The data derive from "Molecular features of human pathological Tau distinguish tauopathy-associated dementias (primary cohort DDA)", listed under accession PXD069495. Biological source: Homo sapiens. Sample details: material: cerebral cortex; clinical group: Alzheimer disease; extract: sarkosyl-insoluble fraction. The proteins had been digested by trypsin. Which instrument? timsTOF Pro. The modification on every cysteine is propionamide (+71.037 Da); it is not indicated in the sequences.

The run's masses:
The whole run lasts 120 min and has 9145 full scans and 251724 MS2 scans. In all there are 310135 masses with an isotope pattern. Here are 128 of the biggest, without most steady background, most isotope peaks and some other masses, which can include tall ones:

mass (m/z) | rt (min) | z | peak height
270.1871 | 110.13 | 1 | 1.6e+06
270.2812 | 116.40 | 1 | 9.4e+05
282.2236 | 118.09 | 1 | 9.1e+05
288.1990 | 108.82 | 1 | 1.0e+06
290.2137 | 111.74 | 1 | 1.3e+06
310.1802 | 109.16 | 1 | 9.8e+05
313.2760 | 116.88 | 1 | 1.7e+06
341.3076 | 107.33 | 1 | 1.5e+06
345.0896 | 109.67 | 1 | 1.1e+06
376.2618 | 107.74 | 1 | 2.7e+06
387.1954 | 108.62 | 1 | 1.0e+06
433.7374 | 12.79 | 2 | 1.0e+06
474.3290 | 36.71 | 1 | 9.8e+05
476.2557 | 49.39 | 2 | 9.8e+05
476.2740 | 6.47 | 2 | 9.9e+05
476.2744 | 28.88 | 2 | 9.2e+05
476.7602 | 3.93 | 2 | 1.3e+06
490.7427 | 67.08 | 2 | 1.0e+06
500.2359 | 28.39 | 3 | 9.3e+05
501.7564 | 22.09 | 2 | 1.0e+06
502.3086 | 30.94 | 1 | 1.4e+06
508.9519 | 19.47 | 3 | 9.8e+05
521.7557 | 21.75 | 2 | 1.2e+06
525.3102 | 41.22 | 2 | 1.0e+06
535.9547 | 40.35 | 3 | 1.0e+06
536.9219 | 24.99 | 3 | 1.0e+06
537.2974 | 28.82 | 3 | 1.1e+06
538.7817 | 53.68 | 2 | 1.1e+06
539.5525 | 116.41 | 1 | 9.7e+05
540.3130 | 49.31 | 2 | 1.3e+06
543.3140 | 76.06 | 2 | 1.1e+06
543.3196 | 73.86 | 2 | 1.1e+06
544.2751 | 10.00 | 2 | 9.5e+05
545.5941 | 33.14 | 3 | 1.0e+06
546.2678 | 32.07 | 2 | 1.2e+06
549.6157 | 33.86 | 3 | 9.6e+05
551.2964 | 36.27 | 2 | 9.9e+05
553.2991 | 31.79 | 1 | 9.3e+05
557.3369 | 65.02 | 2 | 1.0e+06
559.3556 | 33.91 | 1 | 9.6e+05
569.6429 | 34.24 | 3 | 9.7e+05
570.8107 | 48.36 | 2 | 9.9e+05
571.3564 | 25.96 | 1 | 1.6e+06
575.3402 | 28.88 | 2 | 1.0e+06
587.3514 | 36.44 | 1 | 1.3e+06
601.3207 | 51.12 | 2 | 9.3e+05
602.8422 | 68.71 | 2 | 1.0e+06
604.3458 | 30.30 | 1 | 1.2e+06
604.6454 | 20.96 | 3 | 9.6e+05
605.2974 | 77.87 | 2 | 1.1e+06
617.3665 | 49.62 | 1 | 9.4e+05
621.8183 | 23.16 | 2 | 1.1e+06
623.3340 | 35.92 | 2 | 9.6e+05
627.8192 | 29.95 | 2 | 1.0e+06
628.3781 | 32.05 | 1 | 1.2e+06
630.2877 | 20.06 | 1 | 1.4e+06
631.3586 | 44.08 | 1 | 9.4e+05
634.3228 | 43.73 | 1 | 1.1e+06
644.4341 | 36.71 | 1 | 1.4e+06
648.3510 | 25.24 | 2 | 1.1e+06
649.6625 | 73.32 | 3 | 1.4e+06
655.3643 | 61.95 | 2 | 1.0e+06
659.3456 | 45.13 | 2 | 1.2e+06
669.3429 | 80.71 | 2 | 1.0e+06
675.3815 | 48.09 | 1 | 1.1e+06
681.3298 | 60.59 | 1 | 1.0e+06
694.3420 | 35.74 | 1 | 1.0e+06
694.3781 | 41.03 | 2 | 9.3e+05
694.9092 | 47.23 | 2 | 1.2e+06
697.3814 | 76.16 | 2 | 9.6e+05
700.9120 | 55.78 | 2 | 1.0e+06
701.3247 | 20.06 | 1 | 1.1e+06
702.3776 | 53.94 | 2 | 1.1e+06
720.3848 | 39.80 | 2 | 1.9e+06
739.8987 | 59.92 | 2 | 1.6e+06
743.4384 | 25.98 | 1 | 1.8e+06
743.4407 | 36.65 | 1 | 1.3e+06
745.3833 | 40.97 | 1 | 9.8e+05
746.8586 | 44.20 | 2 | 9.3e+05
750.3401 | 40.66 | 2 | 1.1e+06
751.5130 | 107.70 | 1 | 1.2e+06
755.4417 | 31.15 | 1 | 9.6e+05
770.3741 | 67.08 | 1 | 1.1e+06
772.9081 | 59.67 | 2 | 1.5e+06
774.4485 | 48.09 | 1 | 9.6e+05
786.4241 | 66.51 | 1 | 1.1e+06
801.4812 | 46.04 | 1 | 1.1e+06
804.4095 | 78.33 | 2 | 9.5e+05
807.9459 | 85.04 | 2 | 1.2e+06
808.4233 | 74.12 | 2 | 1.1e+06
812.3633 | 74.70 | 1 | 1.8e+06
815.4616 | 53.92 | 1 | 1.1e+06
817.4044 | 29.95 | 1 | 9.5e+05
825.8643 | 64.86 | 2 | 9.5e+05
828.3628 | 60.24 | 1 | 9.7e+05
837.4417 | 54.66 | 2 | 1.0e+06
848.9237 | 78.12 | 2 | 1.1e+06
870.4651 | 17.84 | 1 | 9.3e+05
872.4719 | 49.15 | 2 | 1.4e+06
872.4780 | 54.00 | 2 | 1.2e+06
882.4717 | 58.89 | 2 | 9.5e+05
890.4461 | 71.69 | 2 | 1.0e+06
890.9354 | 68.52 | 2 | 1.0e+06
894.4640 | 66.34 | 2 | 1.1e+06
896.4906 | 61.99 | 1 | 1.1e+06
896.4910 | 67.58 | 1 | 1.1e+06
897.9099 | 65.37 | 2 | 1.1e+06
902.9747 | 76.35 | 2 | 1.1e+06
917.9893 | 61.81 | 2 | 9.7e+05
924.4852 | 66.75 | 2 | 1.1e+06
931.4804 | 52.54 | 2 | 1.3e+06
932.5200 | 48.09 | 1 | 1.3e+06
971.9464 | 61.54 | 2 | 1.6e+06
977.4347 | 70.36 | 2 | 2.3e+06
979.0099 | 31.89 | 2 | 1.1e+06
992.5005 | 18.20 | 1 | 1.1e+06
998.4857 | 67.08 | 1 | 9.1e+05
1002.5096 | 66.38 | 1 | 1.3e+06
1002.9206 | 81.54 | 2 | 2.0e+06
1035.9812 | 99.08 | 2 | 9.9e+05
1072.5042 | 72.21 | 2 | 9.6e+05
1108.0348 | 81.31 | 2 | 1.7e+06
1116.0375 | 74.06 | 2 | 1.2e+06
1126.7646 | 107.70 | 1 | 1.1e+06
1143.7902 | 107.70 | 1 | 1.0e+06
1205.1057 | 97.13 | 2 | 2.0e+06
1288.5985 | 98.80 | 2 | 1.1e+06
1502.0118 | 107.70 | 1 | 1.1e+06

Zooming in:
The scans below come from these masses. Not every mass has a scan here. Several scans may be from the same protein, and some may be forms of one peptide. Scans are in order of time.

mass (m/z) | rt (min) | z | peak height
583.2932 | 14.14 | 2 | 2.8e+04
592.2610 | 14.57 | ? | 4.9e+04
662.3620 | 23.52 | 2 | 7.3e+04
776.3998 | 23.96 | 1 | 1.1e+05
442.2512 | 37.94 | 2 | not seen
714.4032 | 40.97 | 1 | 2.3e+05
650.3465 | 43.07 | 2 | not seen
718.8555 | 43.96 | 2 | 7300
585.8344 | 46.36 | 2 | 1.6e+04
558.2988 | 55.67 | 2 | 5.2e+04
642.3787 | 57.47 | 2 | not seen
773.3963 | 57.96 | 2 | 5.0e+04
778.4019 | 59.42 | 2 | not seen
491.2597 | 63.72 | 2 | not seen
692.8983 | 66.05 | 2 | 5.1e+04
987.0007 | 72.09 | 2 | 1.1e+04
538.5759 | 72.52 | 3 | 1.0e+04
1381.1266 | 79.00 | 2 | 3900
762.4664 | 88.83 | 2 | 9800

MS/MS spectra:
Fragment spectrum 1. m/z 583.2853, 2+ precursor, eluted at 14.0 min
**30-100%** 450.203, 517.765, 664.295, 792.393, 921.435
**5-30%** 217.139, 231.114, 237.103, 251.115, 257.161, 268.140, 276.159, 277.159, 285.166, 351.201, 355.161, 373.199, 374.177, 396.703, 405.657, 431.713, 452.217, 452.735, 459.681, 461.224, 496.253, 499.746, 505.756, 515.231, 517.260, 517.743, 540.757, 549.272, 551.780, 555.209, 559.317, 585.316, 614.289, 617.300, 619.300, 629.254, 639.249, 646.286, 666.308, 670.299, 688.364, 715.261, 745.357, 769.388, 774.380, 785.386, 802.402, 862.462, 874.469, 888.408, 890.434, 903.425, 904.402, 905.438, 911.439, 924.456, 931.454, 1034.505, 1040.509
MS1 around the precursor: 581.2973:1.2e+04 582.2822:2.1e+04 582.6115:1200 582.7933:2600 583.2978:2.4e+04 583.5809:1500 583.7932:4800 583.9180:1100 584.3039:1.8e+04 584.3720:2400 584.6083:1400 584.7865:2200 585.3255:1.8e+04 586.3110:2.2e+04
Fragment ions:
m/z 276.159: y2
m/z 450.203: y3
m/z 549.272: y4
m/z 664.295: y5
m/z 792.393: y6
m/z 396.703: y6++
m/z 921.435: y7
m/z 461.224: y7++
m/z 1034.505: y8
m/z 517.765: y8++
m/z 374.177: b3
m/z 617.300: b5
m/z 646.286: y5-H2O
m/z 774.380: y6-H2O
m/z 903.425: y7-H2O
m/z 904.402: y7-NH3
m/z 452.217: y7-H2O++
m/z 217.139: a2
Proposed sequence: MLEKDVCEK
Confidence in the match: very high
Lower-ranked matches: none close
From: Protein RUFY3 (RUFY3, Q7L099)

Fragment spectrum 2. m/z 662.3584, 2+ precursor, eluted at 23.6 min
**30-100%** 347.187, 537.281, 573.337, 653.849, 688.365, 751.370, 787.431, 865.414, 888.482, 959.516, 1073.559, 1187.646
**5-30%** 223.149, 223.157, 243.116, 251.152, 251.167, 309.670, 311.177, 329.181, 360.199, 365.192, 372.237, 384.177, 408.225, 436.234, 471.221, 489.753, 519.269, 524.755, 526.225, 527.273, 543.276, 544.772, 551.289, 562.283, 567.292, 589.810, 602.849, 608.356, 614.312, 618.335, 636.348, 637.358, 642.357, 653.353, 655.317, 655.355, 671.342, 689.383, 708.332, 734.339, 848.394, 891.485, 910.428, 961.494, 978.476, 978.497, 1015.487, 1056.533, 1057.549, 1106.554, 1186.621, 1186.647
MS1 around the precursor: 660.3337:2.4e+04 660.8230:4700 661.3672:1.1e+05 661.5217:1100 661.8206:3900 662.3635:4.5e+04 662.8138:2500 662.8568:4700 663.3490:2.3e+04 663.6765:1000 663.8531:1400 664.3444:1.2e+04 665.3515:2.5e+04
Fragment ions:
m/z 573.337: y5
m/z 688.365: y6
m/z 787.431: y7
m/z 888.482: y8
m/z 959.516: y9
m/z 1073.559: y10
m/z 1186.647: y11
m/z 251.152: b2
m/z 365.192: b3
m/z 436.234: b4
m/z 537.281: b5
m/z 636.348: b6
m/z 751.370: b7
m/z 865.414: b8
m/z 978.497: b9
m/z 489.753: b9++
m/z 1106.554: b10
m/z 329.181: y3-NH3
m/z 671.342: y6-NH3
m/z 1056.533: y10-NH3
m/z 347.187: b3-H2O
m/z 519.269: b5-H2O
m/z 618.335: b6-H2O
m/z 309.670: b6-H2O++
m/z 734.339: b7-NH3
m/z 848.394: b8-NH3
m/z 544.772: b10-H2O++
m/z 223.157: a2
m/z 608.356: a6
m/z 653.353: precursor-H2O++
m/z 653.849: precursor-NH3++
m/z 471.221: internal N[+0.9840]NLQ
m/z 1187.646: y11 isotope
Proposed sequence: HLNATVN[+0.9840]NLQAK
Confidence in the match: very high
Lower-ranked matches: none close
From: Protein RUFY3 (RUFY3, Q7L099)

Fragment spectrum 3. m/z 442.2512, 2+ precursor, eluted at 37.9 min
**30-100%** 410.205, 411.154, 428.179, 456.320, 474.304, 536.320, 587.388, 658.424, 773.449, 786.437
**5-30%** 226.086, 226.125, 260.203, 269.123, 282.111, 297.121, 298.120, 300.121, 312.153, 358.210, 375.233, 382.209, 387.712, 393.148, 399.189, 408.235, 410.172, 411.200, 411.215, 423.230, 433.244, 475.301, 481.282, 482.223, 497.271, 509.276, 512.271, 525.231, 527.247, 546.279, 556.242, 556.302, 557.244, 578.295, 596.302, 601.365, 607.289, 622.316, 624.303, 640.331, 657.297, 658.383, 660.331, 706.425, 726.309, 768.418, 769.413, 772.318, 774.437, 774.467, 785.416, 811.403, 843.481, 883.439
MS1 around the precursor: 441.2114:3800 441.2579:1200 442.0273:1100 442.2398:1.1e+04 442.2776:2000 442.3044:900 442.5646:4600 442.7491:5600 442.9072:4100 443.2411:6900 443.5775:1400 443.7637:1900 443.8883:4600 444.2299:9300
Fragment ions:
m/z 375.233: y3
m/z 474.304: y4
m/z 587.388: y5
m/z 658.424: y6
m/z 226.086: b2
m/z 297.121: b3
m/z 410.205: b4
m/z 509.276: b5
m/z 596.302: b6
m/z 358.210: y3-NH3
m/z 578.295: b6-H2O
m/z 269.123: a3
m/z 382.209: a4
m/z 433.244: precursor-H2O++
Proposed sequence: QD[-18.0106]ALVSLR
Confidence in the match: moderate
Lower-ranked matches: none close
From: Protein RUFY3 (RUFY3, Q7L099), if the peptide is right

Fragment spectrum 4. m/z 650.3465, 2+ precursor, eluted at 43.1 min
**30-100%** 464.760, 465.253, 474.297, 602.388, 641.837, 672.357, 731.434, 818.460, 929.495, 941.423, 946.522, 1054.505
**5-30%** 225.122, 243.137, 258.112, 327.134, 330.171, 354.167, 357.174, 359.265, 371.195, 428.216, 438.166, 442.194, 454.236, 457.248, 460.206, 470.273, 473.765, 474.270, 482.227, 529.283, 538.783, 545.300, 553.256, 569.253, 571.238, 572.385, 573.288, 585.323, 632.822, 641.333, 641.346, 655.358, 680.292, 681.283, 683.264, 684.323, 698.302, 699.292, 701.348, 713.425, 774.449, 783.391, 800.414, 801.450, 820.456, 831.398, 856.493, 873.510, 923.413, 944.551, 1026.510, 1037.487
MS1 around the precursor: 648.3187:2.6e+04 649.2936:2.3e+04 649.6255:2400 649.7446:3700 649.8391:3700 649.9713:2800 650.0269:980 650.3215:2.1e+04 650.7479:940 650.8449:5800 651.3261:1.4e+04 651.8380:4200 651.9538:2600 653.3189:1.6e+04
Fragment ions:
m/z 359.265: y3
m/z 474.297: y4
m/z 602.388: y5
m/z 731.434: y6
m/z 818.460: y7
m/z 946.522: y8
m/z 473.765: y8++
m/z 225.122: b2
m/z 354.167: b3
m/z 482.227: b4
m/z 569.253: b5
m/z 698.302: b6
m/z 941.423: b8
m/z 1054.505: b9
m/z 713.425: y6-H2O
m/z 929.495: y8-NH3
m/z 464.760: y8-H2O++
m/z 465.253: y8-NH3++
m/z 529.283: y9-H2O++
m/z 680.292: b6-H2O
m/z 681.283: b6-NH3
m/z 923.413: b8-H2O
m/z 1037.487: b9-NH3
m/z 1026.510: a9
m/z 641.333: precursor-H2O++
m/z 641.837: precursor-NH3++
m/z 243.137: internal LE
m/z 371.195: internal LEQ
m/z 460.206: internal SEKD
m/z 474.270: y8++ isotope
Proposed sequence: [-17.0265]-QLEQSEKDLVK
Confidence in the match: very high
Lower-ranked matches: none close
From: Protein RUFY3 (RUFY3, Q7L099)

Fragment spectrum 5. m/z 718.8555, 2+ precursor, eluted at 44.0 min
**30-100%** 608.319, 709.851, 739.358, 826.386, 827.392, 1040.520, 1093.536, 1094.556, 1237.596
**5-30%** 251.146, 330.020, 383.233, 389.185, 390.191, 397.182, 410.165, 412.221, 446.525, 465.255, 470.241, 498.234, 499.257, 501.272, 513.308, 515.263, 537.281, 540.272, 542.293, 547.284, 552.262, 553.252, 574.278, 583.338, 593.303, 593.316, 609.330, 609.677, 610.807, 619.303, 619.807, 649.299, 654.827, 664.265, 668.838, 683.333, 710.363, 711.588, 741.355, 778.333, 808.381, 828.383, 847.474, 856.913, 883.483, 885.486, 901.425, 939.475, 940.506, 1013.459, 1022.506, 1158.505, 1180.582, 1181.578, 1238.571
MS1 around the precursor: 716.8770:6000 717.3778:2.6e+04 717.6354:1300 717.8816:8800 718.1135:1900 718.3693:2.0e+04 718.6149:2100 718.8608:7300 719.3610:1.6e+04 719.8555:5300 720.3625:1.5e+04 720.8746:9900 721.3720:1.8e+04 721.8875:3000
Fragment ions:
m/z 537.281: y5
m/z 608.319: y6
m/z 739.358: y7
m/z 826.386: y8
m/z 939.475: y9
m/z 470.241: y9++
m/z 1022.506: y10
m/z 1093.536: y11
m/z 547.284: y11++
m/z 1180.582: y12
m/z 1237.596: y13
m/z 619.303: y13++
m/z 654.827: y14++
m/z 683.333: y15++
m/z 498.234: b7
m/z 808.381: y8-H2O
m/z 397.182: b6-H2O
m/z 593.303: b8-H2O
m/z 709.851: precursor-H2O++
m/z 619.807: y13++ isotope
m/z 1181.578: y12 isotope
Proposed sequence: AGAGSAT[-18.0106]LSMAYAGAR
Confidence in the match: high
Lower-ranked matches: none close
From: Malate dehydrogenase, mitochondrial (MDH2, P40926)

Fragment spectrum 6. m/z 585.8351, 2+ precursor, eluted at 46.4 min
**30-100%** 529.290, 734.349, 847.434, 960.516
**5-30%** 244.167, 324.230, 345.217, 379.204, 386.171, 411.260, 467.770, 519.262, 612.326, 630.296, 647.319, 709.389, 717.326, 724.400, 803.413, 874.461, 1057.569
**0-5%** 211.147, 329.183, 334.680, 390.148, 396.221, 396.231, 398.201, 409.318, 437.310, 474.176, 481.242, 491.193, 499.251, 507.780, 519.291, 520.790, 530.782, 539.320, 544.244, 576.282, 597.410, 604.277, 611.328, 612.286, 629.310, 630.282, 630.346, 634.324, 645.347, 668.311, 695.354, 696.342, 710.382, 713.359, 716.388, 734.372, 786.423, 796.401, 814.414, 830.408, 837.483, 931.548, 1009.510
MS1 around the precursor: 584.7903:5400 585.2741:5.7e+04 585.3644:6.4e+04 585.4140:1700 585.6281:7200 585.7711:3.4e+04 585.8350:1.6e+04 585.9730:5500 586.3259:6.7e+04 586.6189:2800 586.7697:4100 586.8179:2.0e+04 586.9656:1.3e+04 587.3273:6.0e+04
Fragment ions:
m/z 244.167: y2
m/z 345.217: y3
m/z 519.262: y4
m/z 647.319: y5
m/z 734.349: y6
m/z 847.434: y7
m/z 960.516: y8
m/z 1057.569: y9
m/z 529.290: y9++
m/z 211.147: b2
m/z 324.230: b3
m/z 437.310: b4
m/z 629.310: y5-H2O
m/z 630.296: y5-NH3
m/z 717.326: y6-NH3
m/z 830.408: y7-NH3
m/z 409.318: a4
m/z 329.183: internal ISQ
m/z 411.260: internal PLIS
m/z 491.193: internal SQCT
m/z 539.320: internal PLISQ
Proposed sequence: IPLISQCTPK
Confidence in the match: very high
Lower-ranked matches: none close
From: Malate dehydrogenase, mitochondrial (MDH2, P40926)

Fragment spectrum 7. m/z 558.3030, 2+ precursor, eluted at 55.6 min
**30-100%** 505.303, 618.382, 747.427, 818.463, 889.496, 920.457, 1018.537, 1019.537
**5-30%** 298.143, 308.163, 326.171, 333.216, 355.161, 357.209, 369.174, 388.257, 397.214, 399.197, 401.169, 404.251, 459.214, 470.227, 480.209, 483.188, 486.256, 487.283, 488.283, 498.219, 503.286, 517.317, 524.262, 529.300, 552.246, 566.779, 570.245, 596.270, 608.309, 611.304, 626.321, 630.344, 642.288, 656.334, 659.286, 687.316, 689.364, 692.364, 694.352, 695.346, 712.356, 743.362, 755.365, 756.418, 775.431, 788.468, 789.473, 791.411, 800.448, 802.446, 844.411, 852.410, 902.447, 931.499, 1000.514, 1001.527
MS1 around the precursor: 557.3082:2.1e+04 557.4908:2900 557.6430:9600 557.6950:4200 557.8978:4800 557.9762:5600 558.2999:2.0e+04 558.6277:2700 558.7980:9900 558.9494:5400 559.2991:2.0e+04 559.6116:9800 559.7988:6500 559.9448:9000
Fragment ions:
m/z 333.216: y3
m/z 404.251: y4
m/z 505.303: y5
m/z 618.382: y6
m/z 747.427: y7
m/z 818.463: y8
m/z 889.496: y9
m/z 1018.537: y10
m/z 298.143: b3
m/z 369.174: b4
m/z 498.219: b5
m/z 611.304: b6
m/z 712.356: b7
m/z 487.283: y5-H2O
m/z 800.448: y8-H2O
m/z 1000.514: y10-H2O
m/z 1001.527: y10-NH3
m/z 480.209: b5-H2O
m/z 694.352: b7-H2O
m/z 852.410: b9-H2O
m/z 470.227: a5
m/z 401.169: internal EAAE
m/z 1019.537: y10 isotope
Proposed sequence: PEAAEITASVK
Confidence in the match: very high
Lower-ranked matches: none close
From: Protein RUFY3 (RUFY3, Q7L099)

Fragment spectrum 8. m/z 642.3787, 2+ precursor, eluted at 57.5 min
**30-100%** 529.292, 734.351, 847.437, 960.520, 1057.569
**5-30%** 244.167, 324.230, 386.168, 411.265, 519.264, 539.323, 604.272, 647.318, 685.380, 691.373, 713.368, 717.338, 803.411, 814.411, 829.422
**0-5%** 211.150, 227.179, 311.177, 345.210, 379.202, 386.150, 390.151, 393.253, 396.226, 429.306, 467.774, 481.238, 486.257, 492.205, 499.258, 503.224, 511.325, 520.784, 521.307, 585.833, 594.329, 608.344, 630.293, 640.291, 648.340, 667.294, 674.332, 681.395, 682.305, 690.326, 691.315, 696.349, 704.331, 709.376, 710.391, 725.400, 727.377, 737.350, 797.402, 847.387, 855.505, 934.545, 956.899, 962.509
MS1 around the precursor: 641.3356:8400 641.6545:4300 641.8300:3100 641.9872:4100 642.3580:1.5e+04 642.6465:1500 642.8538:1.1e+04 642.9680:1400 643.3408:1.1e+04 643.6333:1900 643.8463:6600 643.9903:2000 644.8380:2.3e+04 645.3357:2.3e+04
Compared with scan 6, this peptide measures about 113.09 Da heavier. The peaks in common include that scan's y3, y4, y5, y6, y7, y8, y9 and y9++. Shifted by that mass: that scan's b2 to 324.230 (b3 here).
Fragment ions:
m/z 244.167: y2
m/z 345.210: y3
m/z 519.264: y4
m/z 647.318: y5
m/z 734.351: y6
m/z 847.437: y7
m/z 960.520: y8
m/z 1057.569: y9
m/z 529.292: y9++
m/z 585.833: y10++
m/z 227.179: b2
m/z 324.230: b3
m/z 630.293: y5-NH3
m/z 829.422: y7-H2O
m/z 520.784: y9-NH3++
m/z 411.265: internal PLIS
m/z 539.323: internal PLISQ
m/z 713.368: internal PLISQC
Proposed sequence: IIPLISQCTPK
Confidence in the match: very high
Lower-ranked matches: none close
From: Malate dehydrogenase, mitochondrial (MDH2, P40926)

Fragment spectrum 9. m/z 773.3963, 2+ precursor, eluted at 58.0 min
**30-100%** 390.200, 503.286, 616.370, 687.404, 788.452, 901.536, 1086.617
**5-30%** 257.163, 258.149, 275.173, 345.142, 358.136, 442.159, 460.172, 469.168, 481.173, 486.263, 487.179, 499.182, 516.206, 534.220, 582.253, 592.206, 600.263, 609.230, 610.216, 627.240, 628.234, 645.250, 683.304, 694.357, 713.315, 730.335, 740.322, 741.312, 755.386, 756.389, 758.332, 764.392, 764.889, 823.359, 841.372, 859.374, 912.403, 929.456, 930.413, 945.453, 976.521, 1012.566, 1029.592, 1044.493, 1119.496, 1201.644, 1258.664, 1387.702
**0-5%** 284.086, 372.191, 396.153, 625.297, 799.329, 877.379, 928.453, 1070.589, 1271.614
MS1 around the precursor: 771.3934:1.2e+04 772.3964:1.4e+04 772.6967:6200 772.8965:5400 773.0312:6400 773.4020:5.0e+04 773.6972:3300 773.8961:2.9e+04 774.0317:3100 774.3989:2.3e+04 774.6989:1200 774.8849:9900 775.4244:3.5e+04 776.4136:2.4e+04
Fragment ions:
m/z 275.173: y2
m/z 390.200: y3
m/z 503.286: y4
m/z 616.370: y5
m/z 687.404: y6
m/z 788.452: y7
m/z 901.536: y8
m/z 1029.592: y9
m/z 1086.617: y10
m/z 1201.644: y11
m/z 1258.664: y12
m/z 1387.702: y13
m/z 694.357: y13++
m/z 345.142: b4
m/z 460.172: b5
m/z 645.250: b7
m/z 758.332: b8
m/z 859.374: b9
m/z 930.413: b10
m/z 1271.614: b13
m/z 257.163: y2-H2O
m/z 258.149: y2-NH3
m/z 372.191: y3-H2O
m/z 486.263: y4-NH3
m/z 1012.566: y9-NH3
m/z 442.159: b5-H2O
m/z 499.182: b6-H2O
m/z 627.240: b7-H2O
m/z 740.322: b8-H2O
m/z 741.312: b8-NH3
m/z 841.372: b9-H2O
m/z 912.403: b10-H2O
m/z 730.335: a8
m/z 764.392: precursor-H2O++
m/z 764.889: precursor-NH3++
m/z 358.136: internal GDGQ
Proposed sequence: GTEGDGQITAILDQK
Confidence in the match: very high
Lower-ranked matches: none close
From: Protein RUFY3 (RUFY3, Q7L099)

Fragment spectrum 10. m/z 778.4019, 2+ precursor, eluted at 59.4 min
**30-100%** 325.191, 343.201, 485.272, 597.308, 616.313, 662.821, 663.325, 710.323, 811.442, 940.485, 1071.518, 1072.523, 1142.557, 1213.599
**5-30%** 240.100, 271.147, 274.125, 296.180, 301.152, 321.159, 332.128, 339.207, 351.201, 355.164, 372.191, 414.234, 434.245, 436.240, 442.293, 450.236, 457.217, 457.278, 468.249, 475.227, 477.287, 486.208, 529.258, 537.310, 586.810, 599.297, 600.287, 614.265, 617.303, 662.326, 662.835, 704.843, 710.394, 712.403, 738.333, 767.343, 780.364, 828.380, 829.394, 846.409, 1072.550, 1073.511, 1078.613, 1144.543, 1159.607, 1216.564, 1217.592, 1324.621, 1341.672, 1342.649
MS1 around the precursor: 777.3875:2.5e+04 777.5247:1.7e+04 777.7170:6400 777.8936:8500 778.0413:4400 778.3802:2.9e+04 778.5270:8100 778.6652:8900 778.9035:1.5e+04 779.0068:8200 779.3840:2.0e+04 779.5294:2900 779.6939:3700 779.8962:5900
Fragment ions:
m/z 321.159: y2
m/z 434.245: y3
m/z 597.308: y4
m/z 710.394: y5
m/z 811.442: y6
m/z 940.485: y7
m/z 1071.518: y8
m/z 1142.557: y9
m/z 1213.599: y10
m/z 1341.672: y11
m/z 343.201: b3
m/z 414.234: b4
m/z 485.272: b5
m/z 616.313: b6
m/z 846.409: b8
m/z 1324.621: y11-NH3
m/z 662.326: y11-H2O++
m/z 662.821: y11-NH3++
m/z 325.191: b3-H2O
m/z 468.249: b5-NH3
m/z 599.297: b6-NH3
m/z 457.278: a5
m/z 274.125: internal AAM
m/z 301.152: internal TQA
m/z 332.128: internal AME
m/z 372.191: internal TQAA
m/z 475.227: internal METI
m/z 663.325: y11-NH3++ isotope
Proposed sequence: ITQAAMETIYLCK
Confidence in the match: very high
Lower-ranked matches: none close
From: Protein RUFY3 (RUFY3, Q7L099)

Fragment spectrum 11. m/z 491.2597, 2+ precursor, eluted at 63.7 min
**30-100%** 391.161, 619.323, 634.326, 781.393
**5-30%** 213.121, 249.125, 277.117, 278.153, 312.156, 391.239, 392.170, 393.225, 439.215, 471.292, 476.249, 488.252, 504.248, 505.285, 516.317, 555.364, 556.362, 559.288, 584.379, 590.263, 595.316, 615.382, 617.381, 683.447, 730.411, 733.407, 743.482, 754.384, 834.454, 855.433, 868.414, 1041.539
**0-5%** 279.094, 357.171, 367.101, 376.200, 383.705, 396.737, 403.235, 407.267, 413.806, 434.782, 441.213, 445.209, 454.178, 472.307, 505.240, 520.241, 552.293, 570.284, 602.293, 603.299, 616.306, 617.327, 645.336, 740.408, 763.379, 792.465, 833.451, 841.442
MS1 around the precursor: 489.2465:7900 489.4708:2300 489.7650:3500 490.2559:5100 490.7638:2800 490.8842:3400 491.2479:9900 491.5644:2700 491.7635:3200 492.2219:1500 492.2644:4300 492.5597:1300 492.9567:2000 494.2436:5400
Fragment ions:
m/z 278.153: y2
m/z 391.239: y3
m/z 505.285: y4
m/z 634.326: y5
m/z 781.393: y6
m/z 488.252: y4-NH3
m/z 763.379: y6-H2O
m/z 391.161: internal FEN
m/z 504.248: internal IFEN
Proposed sequence: SIFENLMK
Confidence in the match: high
Lower-ranked matches: none close
From: Phosphatidylinositol-3,5-bisphosphate 3-phosphatase MTMR2 (MTMR2, Q13614)

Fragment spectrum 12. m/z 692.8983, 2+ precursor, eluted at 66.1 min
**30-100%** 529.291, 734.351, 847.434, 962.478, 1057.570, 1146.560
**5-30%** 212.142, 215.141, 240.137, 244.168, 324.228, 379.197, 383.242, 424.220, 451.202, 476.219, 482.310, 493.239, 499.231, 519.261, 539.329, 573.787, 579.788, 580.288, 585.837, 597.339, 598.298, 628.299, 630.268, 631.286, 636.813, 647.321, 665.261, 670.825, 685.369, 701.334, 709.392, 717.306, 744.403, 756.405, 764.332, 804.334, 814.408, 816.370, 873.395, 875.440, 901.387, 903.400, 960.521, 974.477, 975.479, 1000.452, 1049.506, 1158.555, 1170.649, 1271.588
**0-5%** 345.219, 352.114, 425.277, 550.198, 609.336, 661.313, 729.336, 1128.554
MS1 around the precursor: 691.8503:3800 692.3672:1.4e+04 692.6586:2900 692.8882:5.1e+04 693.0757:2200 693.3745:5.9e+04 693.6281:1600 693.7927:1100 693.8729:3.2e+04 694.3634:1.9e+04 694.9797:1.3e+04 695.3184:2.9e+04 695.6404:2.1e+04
Relative to scan 8, the neutral mass is about 101.04 Da heavier. Recurring here: scan 8's y4, y5, y6, y7, y8, y9, y9++ and y10++. Moved by the same mass: scan 8's b3 to 425.277 (b4 here).
Fragment ions:
m/z 244.168: y2
m/z 345.219: y3
m/z 519.261: y4
m/z 647.321: y5
m/z 734.351: y6
m/z 847.434: y7
m/z 424.220: y7++
m/z 960.521: y8
m/z 1057.570: y9
m/z 529.291: y9++
m/z 1170.649: y10
m/z 585.837: y10++
m/z 215.141: b2
m/z 425.277: b4
m/z 324.228: internal IIP
Proposed sequence: TIIPLISQCTPK
Confidence in the match: very high
Lower-ranked matches: none close
From: Malate dehydrogenase, mitochondrial (MDH2, P40926)

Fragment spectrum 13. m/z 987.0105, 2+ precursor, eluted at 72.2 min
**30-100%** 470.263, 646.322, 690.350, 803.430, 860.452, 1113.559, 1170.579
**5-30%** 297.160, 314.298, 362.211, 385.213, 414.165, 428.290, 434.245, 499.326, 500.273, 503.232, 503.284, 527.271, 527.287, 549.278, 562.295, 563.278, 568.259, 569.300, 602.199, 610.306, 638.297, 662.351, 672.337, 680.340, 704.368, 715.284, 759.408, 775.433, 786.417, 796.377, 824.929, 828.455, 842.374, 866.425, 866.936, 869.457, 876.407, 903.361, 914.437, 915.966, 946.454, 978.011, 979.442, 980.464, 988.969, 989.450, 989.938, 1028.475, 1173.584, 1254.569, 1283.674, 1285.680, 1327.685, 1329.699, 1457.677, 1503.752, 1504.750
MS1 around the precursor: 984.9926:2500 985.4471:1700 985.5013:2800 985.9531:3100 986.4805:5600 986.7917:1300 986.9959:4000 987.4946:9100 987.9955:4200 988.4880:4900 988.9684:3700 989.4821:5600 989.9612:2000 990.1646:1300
Fragment ions:
m/z 434.245: y3
m/z 549.278: y4
m/z 646.322: y5
m/z 759.408: y6
m/z 1113.559: y9
m/z 1170.579: y10
m/z 1283.674: y11
m/z 1503.752: y13
m/z 866.425: y14++
m/z 915.966: y15++
m/z 470.263: b4
m/z 527.287: b5
m/z 690.350: b6
m/z 803.430: b7
m/z 860.452: b8
m/z 1327.685: b12
m/z 869.457: y7-H2O
m/z 672.337: b6-H2O
m/z 786.417: b7-NH3
m/z 704.368: b13-NH3++
m/z 662.351: a6
m/z 775.433: a7
m/z 978.011: precursor-H2O++
Proposed sequence: AAVK[+100.0160]GYLGPEQLPDCLK
Confidence in the match: high
Lower-ranked matches: none close
From: Malate dehydrogenase, mitochondrial (MDH2, P40926)

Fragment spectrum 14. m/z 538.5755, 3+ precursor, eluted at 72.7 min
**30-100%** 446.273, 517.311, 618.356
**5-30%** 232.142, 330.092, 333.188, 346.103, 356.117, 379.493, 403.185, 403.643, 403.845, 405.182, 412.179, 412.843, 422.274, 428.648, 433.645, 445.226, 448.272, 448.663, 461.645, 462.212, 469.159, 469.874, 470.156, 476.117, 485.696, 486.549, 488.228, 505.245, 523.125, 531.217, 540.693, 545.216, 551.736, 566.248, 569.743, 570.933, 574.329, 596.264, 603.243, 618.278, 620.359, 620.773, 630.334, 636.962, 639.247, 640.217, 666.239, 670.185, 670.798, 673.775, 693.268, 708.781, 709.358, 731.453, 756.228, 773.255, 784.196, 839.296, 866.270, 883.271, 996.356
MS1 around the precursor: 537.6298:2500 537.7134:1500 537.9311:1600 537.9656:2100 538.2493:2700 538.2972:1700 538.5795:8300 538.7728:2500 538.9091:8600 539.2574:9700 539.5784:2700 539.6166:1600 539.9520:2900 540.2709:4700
Fragment ions:
m/z 232.142: y2
m/z 333.188: y3
m/z 446.273: y4
m/z 517.311: y5
m/z 618.356: y6
m/z 731.453: y7
m/z 883.271: b7
m/z 996.356: b8
m/z 569.743: y10-NH3++
Proposed sequence: VDFPQDQLTALTGR + an iron(III) ion in place of three protons (+52.911 Da) (site open)
Confidence in the match: low
Lower-ranked matches: none close
From: Malate dehydrogenase, mitochondrial (MDH2, P40926), if the peptide is right

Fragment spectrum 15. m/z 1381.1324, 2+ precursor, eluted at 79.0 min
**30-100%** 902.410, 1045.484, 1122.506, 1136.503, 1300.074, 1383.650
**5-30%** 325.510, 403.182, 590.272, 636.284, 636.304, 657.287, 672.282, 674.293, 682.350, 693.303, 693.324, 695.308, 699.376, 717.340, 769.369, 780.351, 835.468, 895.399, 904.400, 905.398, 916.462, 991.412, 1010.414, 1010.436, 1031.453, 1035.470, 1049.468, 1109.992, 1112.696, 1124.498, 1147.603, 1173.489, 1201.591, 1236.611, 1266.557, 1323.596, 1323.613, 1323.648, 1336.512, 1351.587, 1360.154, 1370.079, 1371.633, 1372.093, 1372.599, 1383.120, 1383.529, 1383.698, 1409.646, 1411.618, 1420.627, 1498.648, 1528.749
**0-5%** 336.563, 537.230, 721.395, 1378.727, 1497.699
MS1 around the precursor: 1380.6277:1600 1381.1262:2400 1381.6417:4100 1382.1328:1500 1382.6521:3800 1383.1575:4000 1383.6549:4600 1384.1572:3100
Fragment ions: no ion series assigned
Proposed sequence: unknown

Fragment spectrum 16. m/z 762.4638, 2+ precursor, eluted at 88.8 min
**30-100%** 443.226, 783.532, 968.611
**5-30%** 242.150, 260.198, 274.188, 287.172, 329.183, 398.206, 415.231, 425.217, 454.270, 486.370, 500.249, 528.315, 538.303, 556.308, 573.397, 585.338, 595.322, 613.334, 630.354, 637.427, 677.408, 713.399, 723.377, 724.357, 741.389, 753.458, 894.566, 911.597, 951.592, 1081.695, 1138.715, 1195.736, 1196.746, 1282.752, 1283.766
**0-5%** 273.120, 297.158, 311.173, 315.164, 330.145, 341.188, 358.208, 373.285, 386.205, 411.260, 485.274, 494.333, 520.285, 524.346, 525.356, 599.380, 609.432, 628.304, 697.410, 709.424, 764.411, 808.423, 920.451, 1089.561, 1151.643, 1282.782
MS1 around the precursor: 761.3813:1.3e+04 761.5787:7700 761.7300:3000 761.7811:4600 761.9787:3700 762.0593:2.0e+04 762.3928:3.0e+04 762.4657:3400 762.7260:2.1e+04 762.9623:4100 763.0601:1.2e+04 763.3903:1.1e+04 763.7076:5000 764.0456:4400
Fragment ions:
m/z 260.198: y2
m/z 373.285: y3
m/z 486.370: y4
m/z 573.397: y5
m/z 783.532: y7
m/z 911.597: y8
m/z 968.611: y9
m/z 1081.695: y10
m/z 1138.715: y11
m/z 1195.736: y12
m/z 1282.782: y13
m/z 677.408: y14++
m/z 242.150: b3
m/z 329.183: b4
m/z 386.205: b5
m/z 443.226: b6
m/z 556.308: b7
m/z 613.334: b8
m/z 741.389: b9
m/z 1151.643: b13
m/z 894.566: y8-NH3
m/z 951.592: y9-NH3
m/z 697.410: y15-NH3++
m/z 311.173: b4-H2O
m/z 425.217: b6-H2O
m/z 538.303: b7-H2O
m/z 595.322: b8-H2O
m/z 723.377: b9-H2O
m/z 724.357: b9-NH3
m/z 358.208: a5
m/z 415.231: a6
m/z 528.315: a7
m/z 585.338: a8
m/z 713.399: a9
m/z 753.458: precursor-H2O++
m/z 273.120: internal GASG
m/z 315.164: internal SGGI
m/z 411.260: internal PLSL
m/z 524.346: internal PLSLL
m/z 637.427: internal PLSLLL
m/z 1196.746: y12 isotope
Proposed sequence: LGASGGIGQPLSLLLK
Confidence in the match: very high
Lower-ranked matches: none close
From: Malate dehydrogenase, mitochondrial (MDH2, P40926)

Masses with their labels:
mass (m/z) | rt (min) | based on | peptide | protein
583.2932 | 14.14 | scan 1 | MLEKDVCEK | RUFY3
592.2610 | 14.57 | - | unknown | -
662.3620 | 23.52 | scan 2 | HLNATVN[+0.9840]NLQAK | RUFY3
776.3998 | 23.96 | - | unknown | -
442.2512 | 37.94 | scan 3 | QD[-18.0106]ALVSLR (uncertain) | RUFY3, if the peptide is right
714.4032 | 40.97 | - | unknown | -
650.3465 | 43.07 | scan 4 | [-17.0265]-QLEQSEKDLVK | RUFY3
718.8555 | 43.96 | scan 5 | AGAGSAT[-18.0106]LSMAYAGAR | MDH2
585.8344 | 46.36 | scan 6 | IPLISQCTPK | MDH2
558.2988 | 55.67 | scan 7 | PEAAEITASVK | RUFY3
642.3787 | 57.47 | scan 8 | IIPLISQCTPK | MDH2
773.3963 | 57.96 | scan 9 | GTEGDGQITAILDQK | RUFY3
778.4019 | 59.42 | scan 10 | ITQAAMETIYLCK | RUFY3
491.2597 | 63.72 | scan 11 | SIFENLMK | MTMR2
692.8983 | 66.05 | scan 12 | TIIPLISQCTPK | MDH2
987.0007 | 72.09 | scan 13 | AAVK[+100.0160]GYLGPEQLPDCLK | MDH2
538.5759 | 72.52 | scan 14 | VDFPQDQLTALTGR and an iron(III) ion in place of three protons (+52.911 Da), position not fixed by the fragments (only a guess) | MDH2, if the peptide is right
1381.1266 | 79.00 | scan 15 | unknown | -
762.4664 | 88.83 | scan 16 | LGASGGIGQPLSLLLK | MDH2

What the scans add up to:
- Scans 1, 2, 4, 7, 9 and 10: 6 peptides of Protein RUFY3 (RUFY3, Q7L099). These scans cover residues 18-30, 141-151, 250-264, 273-284, 379-387 and 442-452 of its 469 residues. Scan 3 may belong here too.
- Scans 5, 6, 8, 12, 13 and 16: 6 peptides of Malate dehydrogenase, mitochondrial (MDH2, P40926). These scans cover residues 30-45, 75-91, 204-215 and 242-257 of its 338 residues. Scan 14 may belong here too.